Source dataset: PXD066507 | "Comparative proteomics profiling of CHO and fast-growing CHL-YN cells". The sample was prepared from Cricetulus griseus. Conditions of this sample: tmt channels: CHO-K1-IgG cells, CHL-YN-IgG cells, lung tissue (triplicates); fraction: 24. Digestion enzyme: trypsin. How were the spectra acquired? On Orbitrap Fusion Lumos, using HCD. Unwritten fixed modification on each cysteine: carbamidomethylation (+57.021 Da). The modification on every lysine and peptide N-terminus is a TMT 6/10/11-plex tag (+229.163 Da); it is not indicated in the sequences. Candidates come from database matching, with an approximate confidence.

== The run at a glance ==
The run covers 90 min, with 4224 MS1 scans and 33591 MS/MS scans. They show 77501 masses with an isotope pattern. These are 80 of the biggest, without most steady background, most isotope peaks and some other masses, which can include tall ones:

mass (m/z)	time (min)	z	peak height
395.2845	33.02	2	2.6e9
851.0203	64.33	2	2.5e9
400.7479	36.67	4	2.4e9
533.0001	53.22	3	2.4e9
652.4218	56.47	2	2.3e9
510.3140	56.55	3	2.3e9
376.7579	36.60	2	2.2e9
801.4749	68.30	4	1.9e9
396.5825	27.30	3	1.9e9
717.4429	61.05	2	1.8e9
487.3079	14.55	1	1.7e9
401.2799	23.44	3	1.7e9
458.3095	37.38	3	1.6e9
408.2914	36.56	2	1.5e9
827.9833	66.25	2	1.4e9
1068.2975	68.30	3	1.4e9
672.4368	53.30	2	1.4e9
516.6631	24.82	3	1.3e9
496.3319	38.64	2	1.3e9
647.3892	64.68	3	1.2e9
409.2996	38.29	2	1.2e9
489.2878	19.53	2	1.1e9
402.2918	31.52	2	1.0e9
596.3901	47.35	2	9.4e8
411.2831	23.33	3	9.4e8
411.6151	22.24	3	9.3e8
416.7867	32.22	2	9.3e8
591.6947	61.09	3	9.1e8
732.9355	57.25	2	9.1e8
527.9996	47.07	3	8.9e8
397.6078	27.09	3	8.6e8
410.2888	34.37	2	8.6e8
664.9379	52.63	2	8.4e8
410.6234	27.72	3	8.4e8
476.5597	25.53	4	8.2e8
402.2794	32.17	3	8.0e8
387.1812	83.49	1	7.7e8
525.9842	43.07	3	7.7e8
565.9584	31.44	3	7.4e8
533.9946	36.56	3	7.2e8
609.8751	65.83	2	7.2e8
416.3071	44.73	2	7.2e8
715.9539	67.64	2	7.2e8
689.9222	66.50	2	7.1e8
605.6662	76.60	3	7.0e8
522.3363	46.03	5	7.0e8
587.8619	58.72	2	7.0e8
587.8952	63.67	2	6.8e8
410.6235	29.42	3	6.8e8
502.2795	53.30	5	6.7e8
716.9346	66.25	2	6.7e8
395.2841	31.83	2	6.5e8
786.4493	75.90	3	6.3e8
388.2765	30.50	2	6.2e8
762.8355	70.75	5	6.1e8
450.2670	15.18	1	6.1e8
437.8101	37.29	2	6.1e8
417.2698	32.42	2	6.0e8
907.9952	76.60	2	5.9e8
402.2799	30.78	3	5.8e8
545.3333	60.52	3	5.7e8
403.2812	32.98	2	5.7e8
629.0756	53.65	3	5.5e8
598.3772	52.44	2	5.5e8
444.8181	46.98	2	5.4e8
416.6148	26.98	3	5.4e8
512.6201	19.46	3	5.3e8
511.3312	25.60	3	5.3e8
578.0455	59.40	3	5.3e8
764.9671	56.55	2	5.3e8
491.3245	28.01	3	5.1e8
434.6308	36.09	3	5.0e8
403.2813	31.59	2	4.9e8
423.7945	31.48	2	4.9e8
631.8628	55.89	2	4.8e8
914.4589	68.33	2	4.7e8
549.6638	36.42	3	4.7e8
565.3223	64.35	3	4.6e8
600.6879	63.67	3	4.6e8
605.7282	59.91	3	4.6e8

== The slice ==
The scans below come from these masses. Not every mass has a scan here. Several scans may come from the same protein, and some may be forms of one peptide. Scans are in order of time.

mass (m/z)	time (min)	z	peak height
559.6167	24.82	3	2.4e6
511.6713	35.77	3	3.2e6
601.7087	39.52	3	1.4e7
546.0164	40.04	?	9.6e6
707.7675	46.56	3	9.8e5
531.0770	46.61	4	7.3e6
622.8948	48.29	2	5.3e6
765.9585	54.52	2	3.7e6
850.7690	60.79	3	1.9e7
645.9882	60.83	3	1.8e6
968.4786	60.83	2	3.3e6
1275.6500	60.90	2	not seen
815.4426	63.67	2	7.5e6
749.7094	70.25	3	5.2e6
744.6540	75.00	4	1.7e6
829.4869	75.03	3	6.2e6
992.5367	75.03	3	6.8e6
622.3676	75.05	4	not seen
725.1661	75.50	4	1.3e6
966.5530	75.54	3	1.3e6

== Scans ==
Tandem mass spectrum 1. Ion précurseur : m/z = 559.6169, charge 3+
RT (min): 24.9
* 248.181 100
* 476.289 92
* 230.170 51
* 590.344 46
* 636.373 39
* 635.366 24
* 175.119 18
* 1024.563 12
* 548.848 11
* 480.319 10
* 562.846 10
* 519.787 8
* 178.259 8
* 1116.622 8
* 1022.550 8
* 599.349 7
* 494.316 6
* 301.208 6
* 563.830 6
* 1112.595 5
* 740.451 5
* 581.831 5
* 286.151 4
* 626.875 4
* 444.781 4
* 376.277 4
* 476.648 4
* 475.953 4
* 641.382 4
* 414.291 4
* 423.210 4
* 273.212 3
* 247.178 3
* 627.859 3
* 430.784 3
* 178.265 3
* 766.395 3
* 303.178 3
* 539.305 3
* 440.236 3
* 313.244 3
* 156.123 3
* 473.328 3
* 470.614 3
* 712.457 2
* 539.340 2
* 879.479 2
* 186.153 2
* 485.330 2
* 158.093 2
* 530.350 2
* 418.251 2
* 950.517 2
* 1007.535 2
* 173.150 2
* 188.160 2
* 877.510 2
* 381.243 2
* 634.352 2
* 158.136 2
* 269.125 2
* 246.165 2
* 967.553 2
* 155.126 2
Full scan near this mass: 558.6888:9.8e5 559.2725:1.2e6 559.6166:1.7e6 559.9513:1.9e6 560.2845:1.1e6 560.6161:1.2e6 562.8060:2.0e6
Matched peaks: none
First choice: no reliable match

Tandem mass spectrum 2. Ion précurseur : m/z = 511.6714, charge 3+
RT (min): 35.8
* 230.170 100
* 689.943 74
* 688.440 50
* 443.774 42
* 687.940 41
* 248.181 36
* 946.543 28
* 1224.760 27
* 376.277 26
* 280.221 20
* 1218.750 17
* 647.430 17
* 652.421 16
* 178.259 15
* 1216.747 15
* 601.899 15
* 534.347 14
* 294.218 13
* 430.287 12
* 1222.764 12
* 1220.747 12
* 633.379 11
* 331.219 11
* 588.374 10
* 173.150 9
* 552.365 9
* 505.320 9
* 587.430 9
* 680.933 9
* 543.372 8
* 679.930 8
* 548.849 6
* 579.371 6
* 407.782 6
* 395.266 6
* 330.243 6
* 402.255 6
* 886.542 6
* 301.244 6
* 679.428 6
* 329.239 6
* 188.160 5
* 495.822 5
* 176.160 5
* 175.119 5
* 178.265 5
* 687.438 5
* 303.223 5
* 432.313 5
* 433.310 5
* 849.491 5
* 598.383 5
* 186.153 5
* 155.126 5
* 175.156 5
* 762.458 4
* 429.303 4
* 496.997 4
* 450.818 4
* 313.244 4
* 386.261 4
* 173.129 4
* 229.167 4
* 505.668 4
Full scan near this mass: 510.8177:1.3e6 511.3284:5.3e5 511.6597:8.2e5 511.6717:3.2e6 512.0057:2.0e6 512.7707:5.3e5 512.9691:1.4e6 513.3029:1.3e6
Matched peaks:
230.170: tag ion
303.223: a_1
331.219: b_1
376.277: y_1
430.287: b_2
450.818: b_4++
495.822: y_4++
505.320: y_2
505.668: parent-H2O+++
543.372: b_3
552.365: y_5++
579.371: b_6++
601.899: y_6++
633.379: y_3
First choice: TVLKQEK, strong
Source protein: Superkiller complex protein 3 (Ttc37, G3H761)

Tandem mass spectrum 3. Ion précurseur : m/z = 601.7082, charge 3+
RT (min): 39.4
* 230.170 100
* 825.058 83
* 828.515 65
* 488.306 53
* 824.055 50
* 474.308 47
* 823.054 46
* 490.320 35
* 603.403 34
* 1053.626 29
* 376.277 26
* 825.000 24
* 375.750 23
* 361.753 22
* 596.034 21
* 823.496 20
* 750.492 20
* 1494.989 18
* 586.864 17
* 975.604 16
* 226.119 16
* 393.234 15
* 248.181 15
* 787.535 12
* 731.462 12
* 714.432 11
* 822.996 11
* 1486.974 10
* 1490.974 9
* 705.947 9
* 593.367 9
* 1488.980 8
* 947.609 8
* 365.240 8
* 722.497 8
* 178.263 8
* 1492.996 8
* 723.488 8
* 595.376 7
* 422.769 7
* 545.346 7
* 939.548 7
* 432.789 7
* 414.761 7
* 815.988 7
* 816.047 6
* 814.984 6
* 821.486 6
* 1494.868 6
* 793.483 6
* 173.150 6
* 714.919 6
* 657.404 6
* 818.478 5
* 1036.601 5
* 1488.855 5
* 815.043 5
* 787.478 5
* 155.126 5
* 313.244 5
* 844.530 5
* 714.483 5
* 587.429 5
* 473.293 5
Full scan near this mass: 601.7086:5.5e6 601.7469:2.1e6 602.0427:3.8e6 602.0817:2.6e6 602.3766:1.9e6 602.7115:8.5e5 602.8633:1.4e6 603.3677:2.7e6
Matched peaks:
230.170: tag ion
365.240: a_1
375.750: b_2++
376.277: y_1
393.234: b_1
414.761: y_5++
473.293: y_2-NH3
488.306: b_4++
490.320: y_2
596.034: parent-NH3+++
603.403: y_3
657.404: b_7++
705.947: y_8++
714.432: b_8++
722.497: a_2
731.462: y_4
750.492: b_2
828.515: y_5
939.548: y_6-NH3
947.609: a_4
975.604: b_4
1036.601: y_7-NH3
1053.626: y_7
First choice: YKPQPQINK, very strong
Source protein: Phosphatidylinositol-3-phosphatase SAC1 (Sacm1l, A0A8C2LW02)

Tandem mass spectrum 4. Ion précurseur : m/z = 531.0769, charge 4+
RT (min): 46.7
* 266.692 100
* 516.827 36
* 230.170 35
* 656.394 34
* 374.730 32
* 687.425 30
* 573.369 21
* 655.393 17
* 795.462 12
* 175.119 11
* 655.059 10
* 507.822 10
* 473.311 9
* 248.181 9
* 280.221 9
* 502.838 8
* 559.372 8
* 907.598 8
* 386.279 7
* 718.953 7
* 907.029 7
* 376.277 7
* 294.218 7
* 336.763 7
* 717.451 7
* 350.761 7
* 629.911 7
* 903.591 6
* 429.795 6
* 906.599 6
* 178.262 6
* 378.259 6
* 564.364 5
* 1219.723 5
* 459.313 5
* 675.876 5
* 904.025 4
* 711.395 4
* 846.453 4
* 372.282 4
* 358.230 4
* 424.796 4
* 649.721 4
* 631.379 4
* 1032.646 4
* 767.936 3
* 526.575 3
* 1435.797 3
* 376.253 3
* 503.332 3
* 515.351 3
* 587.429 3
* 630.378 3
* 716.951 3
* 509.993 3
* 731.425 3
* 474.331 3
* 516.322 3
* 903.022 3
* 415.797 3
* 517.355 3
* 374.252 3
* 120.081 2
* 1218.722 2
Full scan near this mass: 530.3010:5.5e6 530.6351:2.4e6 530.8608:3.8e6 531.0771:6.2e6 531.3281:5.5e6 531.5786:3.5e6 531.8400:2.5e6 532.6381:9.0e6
Matched peaks:
175.119: y_1
230.170: tag ion
266.692: y_2++
294.218: b_1++
350.761: b_2++
374.730: y_4++
386.279: b_3++
429.795: b_4++
473.311: b_5++
507.822: b_6-H2O++
515.351: y_2-NH3
516.827: b_6++
526.575: parent-H2O++++
564.364: b_7-H2O++
573.369: b_7++
587.429: b_1
629.911: b_8++
630.378: y_3-NH3
675.876: y_10++
687.425: b_9++
711.395: y_11++
731.425: y_4-NH3
767.936: y_12++
795.462: b_11++
846.453: y_5-NH3
1032.646: b_6
First choice: KLASSSLLDTDKR, very strong
Source protein: Apoptosis antagonizing transcription factor (Aatf, A0A8C2LHT3)

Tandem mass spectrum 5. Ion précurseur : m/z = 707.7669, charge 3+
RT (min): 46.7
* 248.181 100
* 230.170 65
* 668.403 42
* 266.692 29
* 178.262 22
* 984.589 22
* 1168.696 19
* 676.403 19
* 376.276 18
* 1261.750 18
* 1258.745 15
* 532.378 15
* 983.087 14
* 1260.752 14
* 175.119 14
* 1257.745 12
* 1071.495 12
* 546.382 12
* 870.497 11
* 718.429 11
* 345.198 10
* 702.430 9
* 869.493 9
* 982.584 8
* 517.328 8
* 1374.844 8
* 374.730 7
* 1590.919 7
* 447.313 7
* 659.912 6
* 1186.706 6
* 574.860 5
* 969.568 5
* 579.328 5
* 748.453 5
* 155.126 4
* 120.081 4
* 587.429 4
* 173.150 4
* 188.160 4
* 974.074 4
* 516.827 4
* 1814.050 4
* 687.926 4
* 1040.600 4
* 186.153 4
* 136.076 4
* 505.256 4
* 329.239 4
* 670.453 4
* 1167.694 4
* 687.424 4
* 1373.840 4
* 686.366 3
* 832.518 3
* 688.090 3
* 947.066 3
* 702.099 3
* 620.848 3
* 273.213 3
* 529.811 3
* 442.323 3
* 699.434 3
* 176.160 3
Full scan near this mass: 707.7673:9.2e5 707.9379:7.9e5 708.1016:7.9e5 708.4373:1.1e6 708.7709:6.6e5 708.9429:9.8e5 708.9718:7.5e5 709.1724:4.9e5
Same neutral mass as scan 4, in a different charge state and at about the same time. Shared peaks include that scan's b_1, b_6++, b_9++, y_1, y_2++ and y_4++.
Matched peaks:
175.119: y_1
230.170: tag ion
266.692: y_2++
374.730: y_4++
516.827: b_6++
532.378: y_2
587.429: b_1
687.424: b_9++
687.926: b_9++ M+1
702.099: parent-NH3+++
748.453: y_4
1373.840: b_9
First choice: KLASSSLLDTDKR, strong
Source protein: Apoptosis antagonizing transcription factor (Aatf, A0A8C2LHT3)

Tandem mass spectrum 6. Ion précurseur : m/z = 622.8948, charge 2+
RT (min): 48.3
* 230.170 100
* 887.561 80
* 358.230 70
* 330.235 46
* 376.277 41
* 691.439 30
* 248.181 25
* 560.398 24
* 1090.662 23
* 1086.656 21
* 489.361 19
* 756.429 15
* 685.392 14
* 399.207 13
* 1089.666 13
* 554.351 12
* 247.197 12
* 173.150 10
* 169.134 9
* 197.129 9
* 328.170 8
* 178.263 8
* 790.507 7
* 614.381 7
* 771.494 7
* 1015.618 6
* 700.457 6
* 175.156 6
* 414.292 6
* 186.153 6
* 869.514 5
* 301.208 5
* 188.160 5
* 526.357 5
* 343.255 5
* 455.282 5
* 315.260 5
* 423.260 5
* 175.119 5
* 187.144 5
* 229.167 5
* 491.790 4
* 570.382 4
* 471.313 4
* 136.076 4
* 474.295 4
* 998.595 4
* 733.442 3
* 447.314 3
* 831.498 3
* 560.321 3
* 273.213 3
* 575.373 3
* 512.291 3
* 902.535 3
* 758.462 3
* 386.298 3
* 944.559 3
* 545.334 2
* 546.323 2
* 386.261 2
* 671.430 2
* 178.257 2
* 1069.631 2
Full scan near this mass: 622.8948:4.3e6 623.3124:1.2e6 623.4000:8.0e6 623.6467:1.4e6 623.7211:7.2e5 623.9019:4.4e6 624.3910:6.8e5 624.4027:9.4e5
Matched peaks:
169.134: int PV-CO
197.129: int PV
230.170: tag ion
328.170: int PVM
330.235: a_1
358.230: b_1
376.277: y_1
399.207: int PVMA
455.282: b_2
489.361: y_2
512.291: int PVMAI
526.357: a_3
554.351: b_3
560.398: y_3
614.381: parent-NH3++
685.392: b_4
691.439: y_4
756.429: b_5
790.507: y_5
869.514: b_6
887.561: y_6
First choice: QPVMAIK, very strong
Source protein: Replication protein A subunit (Rpa1, A0A8C2LNG9)

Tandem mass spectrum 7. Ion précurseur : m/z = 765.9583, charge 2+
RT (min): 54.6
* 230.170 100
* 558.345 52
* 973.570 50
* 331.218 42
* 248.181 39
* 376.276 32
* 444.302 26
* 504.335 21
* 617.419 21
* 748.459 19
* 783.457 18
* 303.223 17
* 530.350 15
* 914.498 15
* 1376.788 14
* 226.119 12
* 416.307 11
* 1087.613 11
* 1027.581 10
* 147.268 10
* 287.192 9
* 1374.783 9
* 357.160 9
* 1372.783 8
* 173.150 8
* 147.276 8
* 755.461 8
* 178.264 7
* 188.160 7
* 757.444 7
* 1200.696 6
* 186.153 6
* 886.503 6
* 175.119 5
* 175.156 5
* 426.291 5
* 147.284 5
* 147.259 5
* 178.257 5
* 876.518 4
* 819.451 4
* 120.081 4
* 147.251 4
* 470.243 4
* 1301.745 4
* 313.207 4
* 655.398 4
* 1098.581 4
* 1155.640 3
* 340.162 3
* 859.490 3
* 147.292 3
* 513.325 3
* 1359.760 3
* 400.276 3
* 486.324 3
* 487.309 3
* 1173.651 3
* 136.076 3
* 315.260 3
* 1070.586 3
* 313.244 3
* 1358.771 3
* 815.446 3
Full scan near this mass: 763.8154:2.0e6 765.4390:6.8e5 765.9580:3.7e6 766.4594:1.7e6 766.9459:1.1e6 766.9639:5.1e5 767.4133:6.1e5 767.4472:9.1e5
Matched peaks:
226.119: int PQ
230.170: tag ion
303.223: a_1
331.218: b_1
340.162: int NPQ
357.160: int PQM
376.276: y_1
416.307: a_2
426.291: b_2-H2O
444.302: b_2
470.243: int PQML
486.324: y_2-H2O
487.309: y_2-NH3
504.335: y_2
530.350: a_3
558.345: b_3
617.419: y_3
655.398: b_4
748.459: y_4
755.461: a_5
757.444: parent-NH3++
783.457: b_5
859.490: y_5-NH3
876.518: y_5
886.503: a_6
914.498: b_6
973.570: y_6
1027.581: b_7
1070.586: y_7-NH3
1087.613: y_7
1155.640: b_8
1200.696: y_8
First choice: TLNPQMLQK, very strong
Source protein: Protein SDA1 (Sdad1, G3ID18)

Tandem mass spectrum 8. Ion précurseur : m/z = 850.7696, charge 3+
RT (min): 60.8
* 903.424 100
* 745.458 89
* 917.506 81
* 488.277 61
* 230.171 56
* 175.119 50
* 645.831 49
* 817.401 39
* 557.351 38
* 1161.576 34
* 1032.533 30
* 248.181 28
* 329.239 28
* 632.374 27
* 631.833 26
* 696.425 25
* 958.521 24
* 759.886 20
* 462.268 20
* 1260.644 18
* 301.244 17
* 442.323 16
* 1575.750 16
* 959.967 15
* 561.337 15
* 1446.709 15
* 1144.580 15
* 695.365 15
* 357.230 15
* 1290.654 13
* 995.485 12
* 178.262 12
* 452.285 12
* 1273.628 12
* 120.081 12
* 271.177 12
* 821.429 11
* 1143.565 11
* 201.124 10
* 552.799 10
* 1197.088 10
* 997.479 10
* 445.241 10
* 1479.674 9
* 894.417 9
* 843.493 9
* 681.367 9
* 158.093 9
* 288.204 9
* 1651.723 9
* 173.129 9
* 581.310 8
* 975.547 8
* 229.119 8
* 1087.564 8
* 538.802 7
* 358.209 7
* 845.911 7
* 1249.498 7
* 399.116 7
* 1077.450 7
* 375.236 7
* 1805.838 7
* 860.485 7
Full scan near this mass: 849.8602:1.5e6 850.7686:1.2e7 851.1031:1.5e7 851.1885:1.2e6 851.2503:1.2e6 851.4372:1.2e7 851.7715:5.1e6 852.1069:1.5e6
Matched peaks:
120.081: imm. F
158.093: y_1-NH3
173.129: int SI-CO
175.119: y_1
201.124: int SI
229.119: int ID
230.171: tag ion
271.177: y_2-NH3
288.204: y_2
301.244: a_1
329.239: b_1
357.230: b_4++
358.209: y_3-NH3
375.236: y_3
442.323: b_2
445.241: y_4-NH3
462.268: y_4
488.277: b_6++
552.799: b_7++
557.351: b_3
561.337: y_5
581.310: b_8++
632.374: y_6
645.831: b_9++
695.365: b_10++
696.425: b_4-NH3
745.458: y_7
759.886: b_11++
817.401: b_12++
843.493: b_5-NH3
845.911: b_13++
860.485: y_8
894.417: b_14-H2O++
903.424: b_14++
917.506: y_9
958.521: b_6-NH3
959.967: b_15++
975.547: b_6
995.485: b_16++
997.479: y_18++
1032.533: y_10
1087.564: b_7-NH3
1143.565: y_11-H2O
1144.580: b_8-NH3
1161.576: y_11
1260.644: y_12
1273.628: b_9-NH3
1290.654: b_9
1446.709: y_14
1575.750: y_15
1805.838: b_14
First choice: VIDRFDEGEVEDGDLAVSSIR, very strong
Source protein: Apoptosis antagonizing transcription factor (Aatf, A0A8C2LHT3)

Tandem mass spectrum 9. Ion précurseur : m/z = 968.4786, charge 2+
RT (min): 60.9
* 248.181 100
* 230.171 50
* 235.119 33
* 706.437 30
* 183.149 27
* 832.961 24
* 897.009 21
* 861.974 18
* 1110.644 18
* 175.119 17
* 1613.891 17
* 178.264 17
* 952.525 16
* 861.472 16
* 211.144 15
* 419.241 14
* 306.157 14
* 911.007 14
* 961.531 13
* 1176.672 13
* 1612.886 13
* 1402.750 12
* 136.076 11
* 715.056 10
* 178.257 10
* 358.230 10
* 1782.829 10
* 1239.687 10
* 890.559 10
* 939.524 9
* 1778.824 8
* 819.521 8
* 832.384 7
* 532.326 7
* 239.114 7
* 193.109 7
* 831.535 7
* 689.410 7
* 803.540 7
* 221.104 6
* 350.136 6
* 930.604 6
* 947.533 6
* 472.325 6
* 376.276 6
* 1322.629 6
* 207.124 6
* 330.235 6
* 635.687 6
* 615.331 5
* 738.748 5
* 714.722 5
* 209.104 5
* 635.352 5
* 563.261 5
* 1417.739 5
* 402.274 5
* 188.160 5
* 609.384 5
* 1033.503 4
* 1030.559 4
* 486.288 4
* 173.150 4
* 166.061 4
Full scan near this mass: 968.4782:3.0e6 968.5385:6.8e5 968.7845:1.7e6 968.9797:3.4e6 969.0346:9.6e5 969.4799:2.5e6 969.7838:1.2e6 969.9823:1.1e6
Matched peaks:
175.119: y_1
230.171: tag ion
330.235: a_1
358.230: b_1
486.288: b_2
563.261: y_4
615.331: b_3
832.384: b_5
First choice: QQECGISVLEQMER, strong
Source protein: Evolutionarily conserved signaling intermediate in Toll pathway, mitochondrial (Ecsit, A0A9J7GY04)

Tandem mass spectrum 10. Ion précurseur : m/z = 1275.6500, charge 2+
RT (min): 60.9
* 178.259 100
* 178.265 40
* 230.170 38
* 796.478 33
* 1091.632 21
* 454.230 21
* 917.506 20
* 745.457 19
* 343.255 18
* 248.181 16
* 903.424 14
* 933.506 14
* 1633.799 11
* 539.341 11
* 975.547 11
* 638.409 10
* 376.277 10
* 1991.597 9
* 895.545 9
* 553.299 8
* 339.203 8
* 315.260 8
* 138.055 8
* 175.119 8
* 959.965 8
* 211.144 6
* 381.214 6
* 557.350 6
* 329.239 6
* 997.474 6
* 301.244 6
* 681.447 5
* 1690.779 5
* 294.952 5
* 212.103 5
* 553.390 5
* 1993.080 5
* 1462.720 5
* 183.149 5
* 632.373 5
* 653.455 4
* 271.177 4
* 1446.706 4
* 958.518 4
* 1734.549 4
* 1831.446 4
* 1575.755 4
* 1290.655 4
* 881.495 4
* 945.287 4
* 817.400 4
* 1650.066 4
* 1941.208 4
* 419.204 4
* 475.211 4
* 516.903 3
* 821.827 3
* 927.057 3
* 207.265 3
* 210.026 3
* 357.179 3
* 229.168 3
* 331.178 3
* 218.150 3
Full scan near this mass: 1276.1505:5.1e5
The same neutral mass as scan 8, at another charge and at about the same time. The peaks in common include scan 8's b_15++, y_1, y_6, y_7, y_9, y_14, y_15 and y_18++.
Matched peaks:
175.119: y_1
230.170: tag ion
271.177: y_2-NH3
301.244: a_1
329.239: b_1
357.179: int GDLA
419.204: int DRF
539.341: b_3-H2O
557.350: b_3
632.373: y_6
745.457: y_7
817.400: b_12++
903.424: b_14++
917.506: y_9
958.518: b_6-NH3
959.965: b_15++
975.547: b_6
997.474: y_18++
1290.655: b_9
1446.706: y_14
1575.755: y_15
1633.799: b_12
First choice: VIDRFDEGEVEDGDLAVSSIR, very strong
Source protein: Apoptosis antagonizing transcription factor (Aatf, A0A8C2LHT3)

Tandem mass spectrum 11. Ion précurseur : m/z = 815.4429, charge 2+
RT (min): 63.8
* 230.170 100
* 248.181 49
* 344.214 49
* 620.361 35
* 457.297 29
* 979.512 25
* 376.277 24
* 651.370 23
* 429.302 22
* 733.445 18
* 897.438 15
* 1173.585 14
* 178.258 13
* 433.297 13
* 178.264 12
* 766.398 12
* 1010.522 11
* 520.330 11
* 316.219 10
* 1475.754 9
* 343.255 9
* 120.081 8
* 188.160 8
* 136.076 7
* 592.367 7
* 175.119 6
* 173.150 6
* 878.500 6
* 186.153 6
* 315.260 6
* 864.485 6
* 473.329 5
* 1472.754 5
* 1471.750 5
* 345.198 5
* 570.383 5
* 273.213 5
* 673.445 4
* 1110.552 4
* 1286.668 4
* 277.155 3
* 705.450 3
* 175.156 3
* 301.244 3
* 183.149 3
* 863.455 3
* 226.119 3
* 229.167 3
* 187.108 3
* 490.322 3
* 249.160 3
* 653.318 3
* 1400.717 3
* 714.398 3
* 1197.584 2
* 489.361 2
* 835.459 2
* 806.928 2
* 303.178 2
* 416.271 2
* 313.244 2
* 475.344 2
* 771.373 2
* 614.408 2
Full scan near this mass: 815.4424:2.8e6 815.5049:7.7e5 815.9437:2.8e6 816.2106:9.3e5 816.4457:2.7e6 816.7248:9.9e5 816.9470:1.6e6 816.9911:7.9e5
Matched peaks:
136.076: imm. Y
230.170: tag ion
249.160: int IY-CO
277.155: int IY
316.219: a_1
344.214: b_1
376.277: y_1
416.271: y_2-NH3
429.302: a_2
433.297: y_2
457.297: b_2
520.330: y_3
592.367: a_3
620.361: b_3
651.370: y_4
705.450: a_4
733.445: b_4
766.398: y_5
806.928: parent-NH3++
864.485: b_5
897.438: y_6
979.512: b_6
1010.522: y_7
1110.552: b_7
1173.585: y_8
1197.584: b_8
1286.668: y_9
First choice: NIYLMDMSGK, very strong
Source protein: Replication protein A subunit (Rpa1, A0A8C2LNG9)

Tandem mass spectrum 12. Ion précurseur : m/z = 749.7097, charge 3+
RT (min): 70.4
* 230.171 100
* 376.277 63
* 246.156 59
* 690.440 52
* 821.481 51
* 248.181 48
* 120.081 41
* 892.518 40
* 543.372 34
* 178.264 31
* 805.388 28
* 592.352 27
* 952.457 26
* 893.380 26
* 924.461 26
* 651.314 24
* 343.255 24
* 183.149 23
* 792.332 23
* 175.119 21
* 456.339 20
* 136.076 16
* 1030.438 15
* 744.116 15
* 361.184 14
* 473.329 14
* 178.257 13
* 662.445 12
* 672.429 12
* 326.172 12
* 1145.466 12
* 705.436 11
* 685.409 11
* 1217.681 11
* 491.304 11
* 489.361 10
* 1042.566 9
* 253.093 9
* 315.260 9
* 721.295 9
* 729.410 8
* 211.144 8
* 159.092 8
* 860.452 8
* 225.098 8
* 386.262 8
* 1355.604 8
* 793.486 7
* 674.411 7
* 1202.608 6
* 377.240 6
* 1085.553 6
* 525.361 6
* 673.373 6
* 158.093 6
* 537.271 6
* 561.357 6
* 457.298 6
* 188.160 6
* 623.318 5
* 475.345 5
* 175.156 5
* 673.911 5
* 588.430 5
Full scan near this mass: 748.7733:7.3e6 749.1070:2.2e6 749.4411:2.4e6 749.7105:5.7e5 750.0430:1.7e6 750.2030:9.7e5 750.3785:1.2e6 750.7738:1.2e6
Matched peaks:
120.081: imm. F
158.093: y_1-NH3
175.119: y_1
183.149: int PI-CO
211.144: int PI
225.098: int DH-CO
230.171: tag ion
246.156: y_2
253.093: int DH
315.260: a_1
326.172: int PID
343.255: b_1
361.184: y_3
456.339: b_2
525.361: b_3-H2O
543.372: b_3
662.445: a_4
672.429: b_4-H2O
690.440: b_4
721.295: y_6
792.332: y_7
793.486: a_5
821.481: b_5
892.518: b_6
893.380: y_8
1030.438: y_9
1145.466: y_10
1217.681: b_9
1355.604: y_12
First choice: LLSFMAPIDHTAMNDDAR, very strong
Source protein: Apoptosis antagonizing transcription factor (Aatf, A0A8C2LHT3)

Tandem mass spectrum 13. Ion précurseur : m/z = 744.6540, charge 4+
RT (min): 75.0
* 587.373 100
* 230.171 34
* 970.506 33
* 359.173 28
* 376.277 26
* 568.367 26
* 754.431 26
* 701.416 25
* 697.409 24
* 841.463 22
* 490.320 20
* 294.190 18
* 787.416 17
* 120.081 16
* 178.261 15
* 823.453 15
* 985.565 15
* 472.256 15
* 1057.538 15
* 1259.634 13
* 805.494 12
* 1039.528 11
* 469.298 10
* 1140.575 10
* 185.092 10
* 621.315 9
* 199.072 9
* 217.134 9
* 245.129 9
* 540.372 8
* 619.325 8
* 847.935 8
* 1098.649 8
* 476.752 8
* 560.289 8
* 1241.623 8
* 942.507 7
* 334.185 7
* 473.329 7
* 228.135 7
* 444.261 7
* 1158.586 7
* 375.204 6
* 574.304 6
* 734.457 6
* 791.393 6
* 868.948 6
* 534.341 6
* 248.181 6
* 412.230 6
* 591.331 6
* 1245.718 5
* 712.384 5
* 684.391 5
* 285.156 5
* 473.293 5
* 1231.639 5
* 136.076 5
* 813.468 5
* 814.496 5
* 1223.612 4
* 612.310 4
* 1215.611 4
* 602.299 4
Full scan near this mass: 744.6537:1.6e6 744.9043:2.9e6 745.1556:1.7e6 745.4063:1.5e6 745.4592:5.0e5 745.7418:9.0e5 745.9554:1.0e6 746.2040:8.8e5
Matched peaks:
120.081: imm. F
136.076: imm. Y
230.171: tag ion
534.341: y_4
560.289: b_3
712.384: b_5-H2O
734.457: y_6
787.416: b_11++
805.494: y_7
868.948: b_12++
First choice: SENLGQGDKADYFSTVATVVFLR, strong
Source protein: Replication protein A subunit (Rpa1, A0A8C2LNG9)

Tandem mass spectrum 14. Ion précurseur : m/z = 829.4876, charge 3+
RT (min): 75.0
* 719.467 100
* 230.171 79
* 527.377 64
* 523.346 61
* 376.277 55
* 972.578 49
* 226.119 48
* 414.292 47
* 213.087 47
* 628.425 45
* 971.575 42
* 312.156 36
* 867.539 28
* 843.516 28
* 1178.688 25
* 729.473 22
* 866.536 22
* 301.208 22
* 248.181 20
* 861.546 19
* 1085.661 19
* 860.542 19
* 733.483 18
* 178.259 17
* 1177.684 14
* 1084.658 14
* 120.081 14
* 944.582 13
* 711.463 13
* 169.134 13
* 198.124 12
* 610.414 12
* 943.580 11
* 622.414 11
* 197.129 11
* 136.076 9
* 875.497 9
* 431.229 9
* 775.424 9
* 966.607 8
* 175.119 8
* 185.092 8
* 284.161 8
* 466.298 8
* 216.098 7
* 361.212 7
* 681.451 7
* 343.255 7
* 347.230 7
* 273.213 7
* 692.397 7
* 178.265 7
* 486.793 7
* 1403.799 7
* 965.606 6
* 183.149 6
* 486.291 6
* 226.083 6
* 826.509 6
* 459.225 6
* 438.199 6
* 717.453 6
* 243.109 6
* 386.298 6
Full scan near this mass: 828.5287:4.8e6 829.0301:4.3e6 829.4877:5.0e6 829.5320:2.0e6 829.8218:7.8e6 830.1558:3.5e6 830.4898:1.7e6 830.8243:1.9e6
Matched peaks:
120.081: imm. F
169.134: int PV-CO
185.092: int PD-CO
197.129: int PV
198.124: int PQ-CO
213.087: int PD
216.098: int TN
226.119: int PQ
230.171: tag ion
243.109: int NQ
273.213: a_1
301.208: b_1
312.156: int PDV
376.277: y_1
386.298: a_2
414.292: b_2
438.199: int PQPD
459.225: int PDVF
523.346: y_2
527.377: b_3
610.414: b_4-H2O
622.414: y_3
628.425: b_4
711.463: b_5-H2O
719.467: y_4
729.473: b_5
843.516: b_6
866.536: y_5
943.580: a_7
944.582: a_7 M+1
965.606: y_6
971.575: b_7
972.578: b_7 M+1
1084.658: b_8
1085.661: b_8 M+1
1177.684: y_8
First choice: ALLTTNQLPQPDVFPVFK, very strong
Source protein: Apoptosis antagonizing transcription factor (Aatf, A0A8C2LHT3)

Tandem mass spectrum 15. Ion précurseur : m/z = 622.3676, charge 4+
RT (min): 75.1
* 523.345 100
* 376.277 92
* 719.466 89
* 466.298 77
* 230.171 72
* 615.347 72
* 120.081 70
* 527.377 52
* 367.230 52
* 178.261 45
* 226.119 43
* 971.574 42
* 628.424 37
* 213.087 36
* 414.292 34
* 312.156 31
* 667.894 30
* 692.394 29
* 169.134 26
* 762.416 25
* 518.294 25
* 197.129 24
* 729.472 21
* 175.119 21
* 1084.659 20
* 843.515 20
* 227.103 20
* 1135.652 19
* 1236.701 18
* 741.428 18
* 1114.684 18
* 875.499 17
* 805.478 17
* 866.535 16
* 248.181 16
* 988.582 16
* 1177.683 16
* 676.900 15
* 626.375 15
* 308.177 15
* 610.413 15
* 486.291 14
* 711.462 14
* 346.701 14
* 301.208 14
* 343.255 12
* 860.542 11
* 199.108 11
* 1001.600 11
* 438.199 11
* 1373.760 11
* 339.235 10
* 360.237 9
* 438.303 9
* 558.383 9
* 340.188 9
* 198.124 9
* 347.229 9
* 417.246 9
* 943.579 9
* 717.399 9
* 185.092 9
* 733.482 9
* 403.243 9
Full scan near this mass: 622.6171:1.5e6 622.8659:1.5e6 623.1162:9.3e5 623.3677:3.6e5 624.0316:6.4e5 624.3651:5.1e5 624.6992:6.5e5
Same neutral mass as scan 14, at another charge and at about the same time. The peaks in common include that scan's b_6, b_7, b_8, y_1, y_2, y_4, y_5 and y_8.
Matched peaks:
120.081: imm. F
230.171: tag ion
301.208: b_1
312.156: int PDV
360.237: y_4++
376.277: y_1
414.292: b_2
438.199: int PQPD
523.345: y_2
527.377: b_3
610.413: b_4-H2O
628.424: b_4
711.462: b_5-H2O
719.466: y_4
729.472: b_5
843.515: b_6
866.535: y_5
943.579: a_7
971.574: b_7
1084.659: b_8
1177.683: y_8
First choice: ALLTTNQLPQPDVFPVFK, very strong
Source protein: Apoptosis antagonizing transcription factor (Aatf, A0A8C2LHT3)
Another precursor seems to contribute: HVPELPVIHTFLLFPTIER (4+, m/z 622.61): y_1 175.119, y_3 417.246, b_2 466.298, y_4 518.294, y_5 615.347, b_4 692.394, y_6 762.416, b_5 805.478, y_7 875.499, y_8 988.582, b_7 1001.600, b_8 1114.684, y_9 1135.652, y_10 1236.701, y_11 1373.760

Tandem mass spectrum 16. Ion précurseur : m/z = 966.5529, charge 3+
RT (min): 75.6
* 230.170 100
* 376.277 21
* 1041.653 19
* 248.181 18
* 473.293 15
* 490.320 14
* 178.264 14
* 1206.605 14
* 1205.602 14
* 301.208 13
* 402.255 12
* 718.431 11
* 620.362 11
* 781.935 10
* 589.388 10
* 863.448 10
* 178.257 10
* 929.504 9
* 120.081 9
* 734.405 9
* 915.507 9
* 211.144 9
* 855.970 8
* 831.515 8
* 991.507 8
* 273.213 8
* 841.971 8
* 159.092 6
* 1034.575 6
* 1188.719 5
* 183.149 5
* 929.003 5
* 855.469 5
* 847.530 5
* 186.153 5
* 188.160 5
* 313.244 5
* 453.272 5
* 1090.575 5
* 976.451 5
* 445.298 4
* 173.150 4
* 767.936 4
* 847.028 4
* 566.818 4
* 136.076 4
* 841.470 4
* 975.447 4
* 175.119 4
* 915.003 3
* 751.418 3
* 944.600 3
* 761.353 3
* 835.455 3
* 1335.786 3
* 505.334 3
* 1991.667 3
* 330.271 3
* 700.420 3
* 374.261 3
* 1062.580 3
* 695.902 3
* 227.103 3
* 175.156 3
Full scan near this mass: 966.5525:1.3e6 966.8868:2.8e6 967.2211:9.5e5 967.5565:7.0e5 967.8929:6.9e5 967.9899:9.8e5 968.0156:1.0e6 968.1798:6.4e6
Matched peaks:
120.081: imm. F
183.149: int PL-CO
211.144: int PL
230.170: tag ion
273.213: a_1
301.208: b_1
374.261: a_2
376.277: y_1
402.255: b_2
445.298: a_3
453.272: int PLIE
473.293: b_3
490.320: y_2
505.334: int KF
589.388: y_3
620.362: b_4
700.420: y_4-H2O
718.431: y_4
734.405: b_5
781.935: b_10++
831.515: y_5
835.455: a_6
847.028: y_10++
847.530: y_10++ M+1
855.469: b_11++
855.970: b_11++ M+1
863.448: b_6
929.003: b_12++
929.504: b_12++ M+1
944.600: y_6
991.507: b_7
1041.653: y_7
1062.580: a_8
1090.575: b_8
1188.719: y_8
1205.602: b_9
1206.605: b_9 M+1
1335.786: y_9
First choice: ATAFNEQVDKFFPLIEVNK, very strong
Source protein: Replication protein A subunit (Rpa1, A0A8C2LNG9)

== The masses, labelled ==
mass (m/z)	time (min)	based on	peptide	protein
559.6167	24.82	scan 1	unlabelled	-
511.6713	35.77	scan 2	TVLKQEK	Ttc37
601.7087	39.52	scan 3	YKPQPQINK	Sacm1l
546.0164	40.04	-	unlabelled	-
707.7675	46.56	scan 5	KLASSSLLDTDKR	Aatf
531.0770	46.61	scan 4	KLASSSLLDTDKR	Aatf
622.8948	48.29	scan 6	QPVMAIK	Rpa1
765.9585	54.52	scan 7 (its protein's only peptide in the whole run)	TLNPQMLQK	Sdad1 (rests on one peptide)
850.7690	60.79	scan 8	VIDRFDEGEVEDGDLAVSSIR	Aatf
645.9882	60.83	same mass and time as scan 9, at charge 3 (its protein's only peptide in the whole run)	QQECGISVLEQMER	Ecsit (rests on one peptide)
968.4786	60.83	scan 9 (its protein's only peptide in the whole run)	QQECGISVLEQMER	Ecsit (rests on one peptide)
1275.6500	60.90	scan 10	VIDRFDEGEVEDGDLAVSSIR	Aatf
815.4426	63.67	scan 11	NIYLMDMSGK	Rpa1
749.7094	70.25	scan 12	LLSFMAPIDHTAMNDDAR	Aatf
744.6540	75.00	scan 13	SENLGQGDKADYFSTVATVVFLR	Rpa1
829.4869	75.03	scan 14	ALLTTNQLPQPDVFPVFK	Aatf
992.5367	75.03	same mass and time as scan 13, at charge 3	SENLGQGDKADYFSTVATVVFLR	Rpa1
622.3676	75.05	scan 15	ALLTTNQLPQPDVFPVFK	Aatf
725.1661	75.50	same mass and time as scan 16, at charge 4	ATAFNEQVDKFFPLIEVNK	Rpa1
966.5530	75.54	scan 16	ATAFNEQVDKFFPLIEVNK	Rpa1

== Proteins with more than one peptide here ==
- Scans 4, 5, 8, 10, 12, 14 and 15: 4 peptides of Apoptosis antagonizing transcription factor (Aatf, A0A8C2LHT3). These scans cover residues 36-69, 255-272 and 530-547 of its 567 residues.
- Scans 6, 11, 13 and 16: 4 peptides of Replication protein A subunit (Rpa1, A0A8C2LNG9). These scans cover residues 240-258, 350-359, 378-384 and 455-477 of its 619 residues.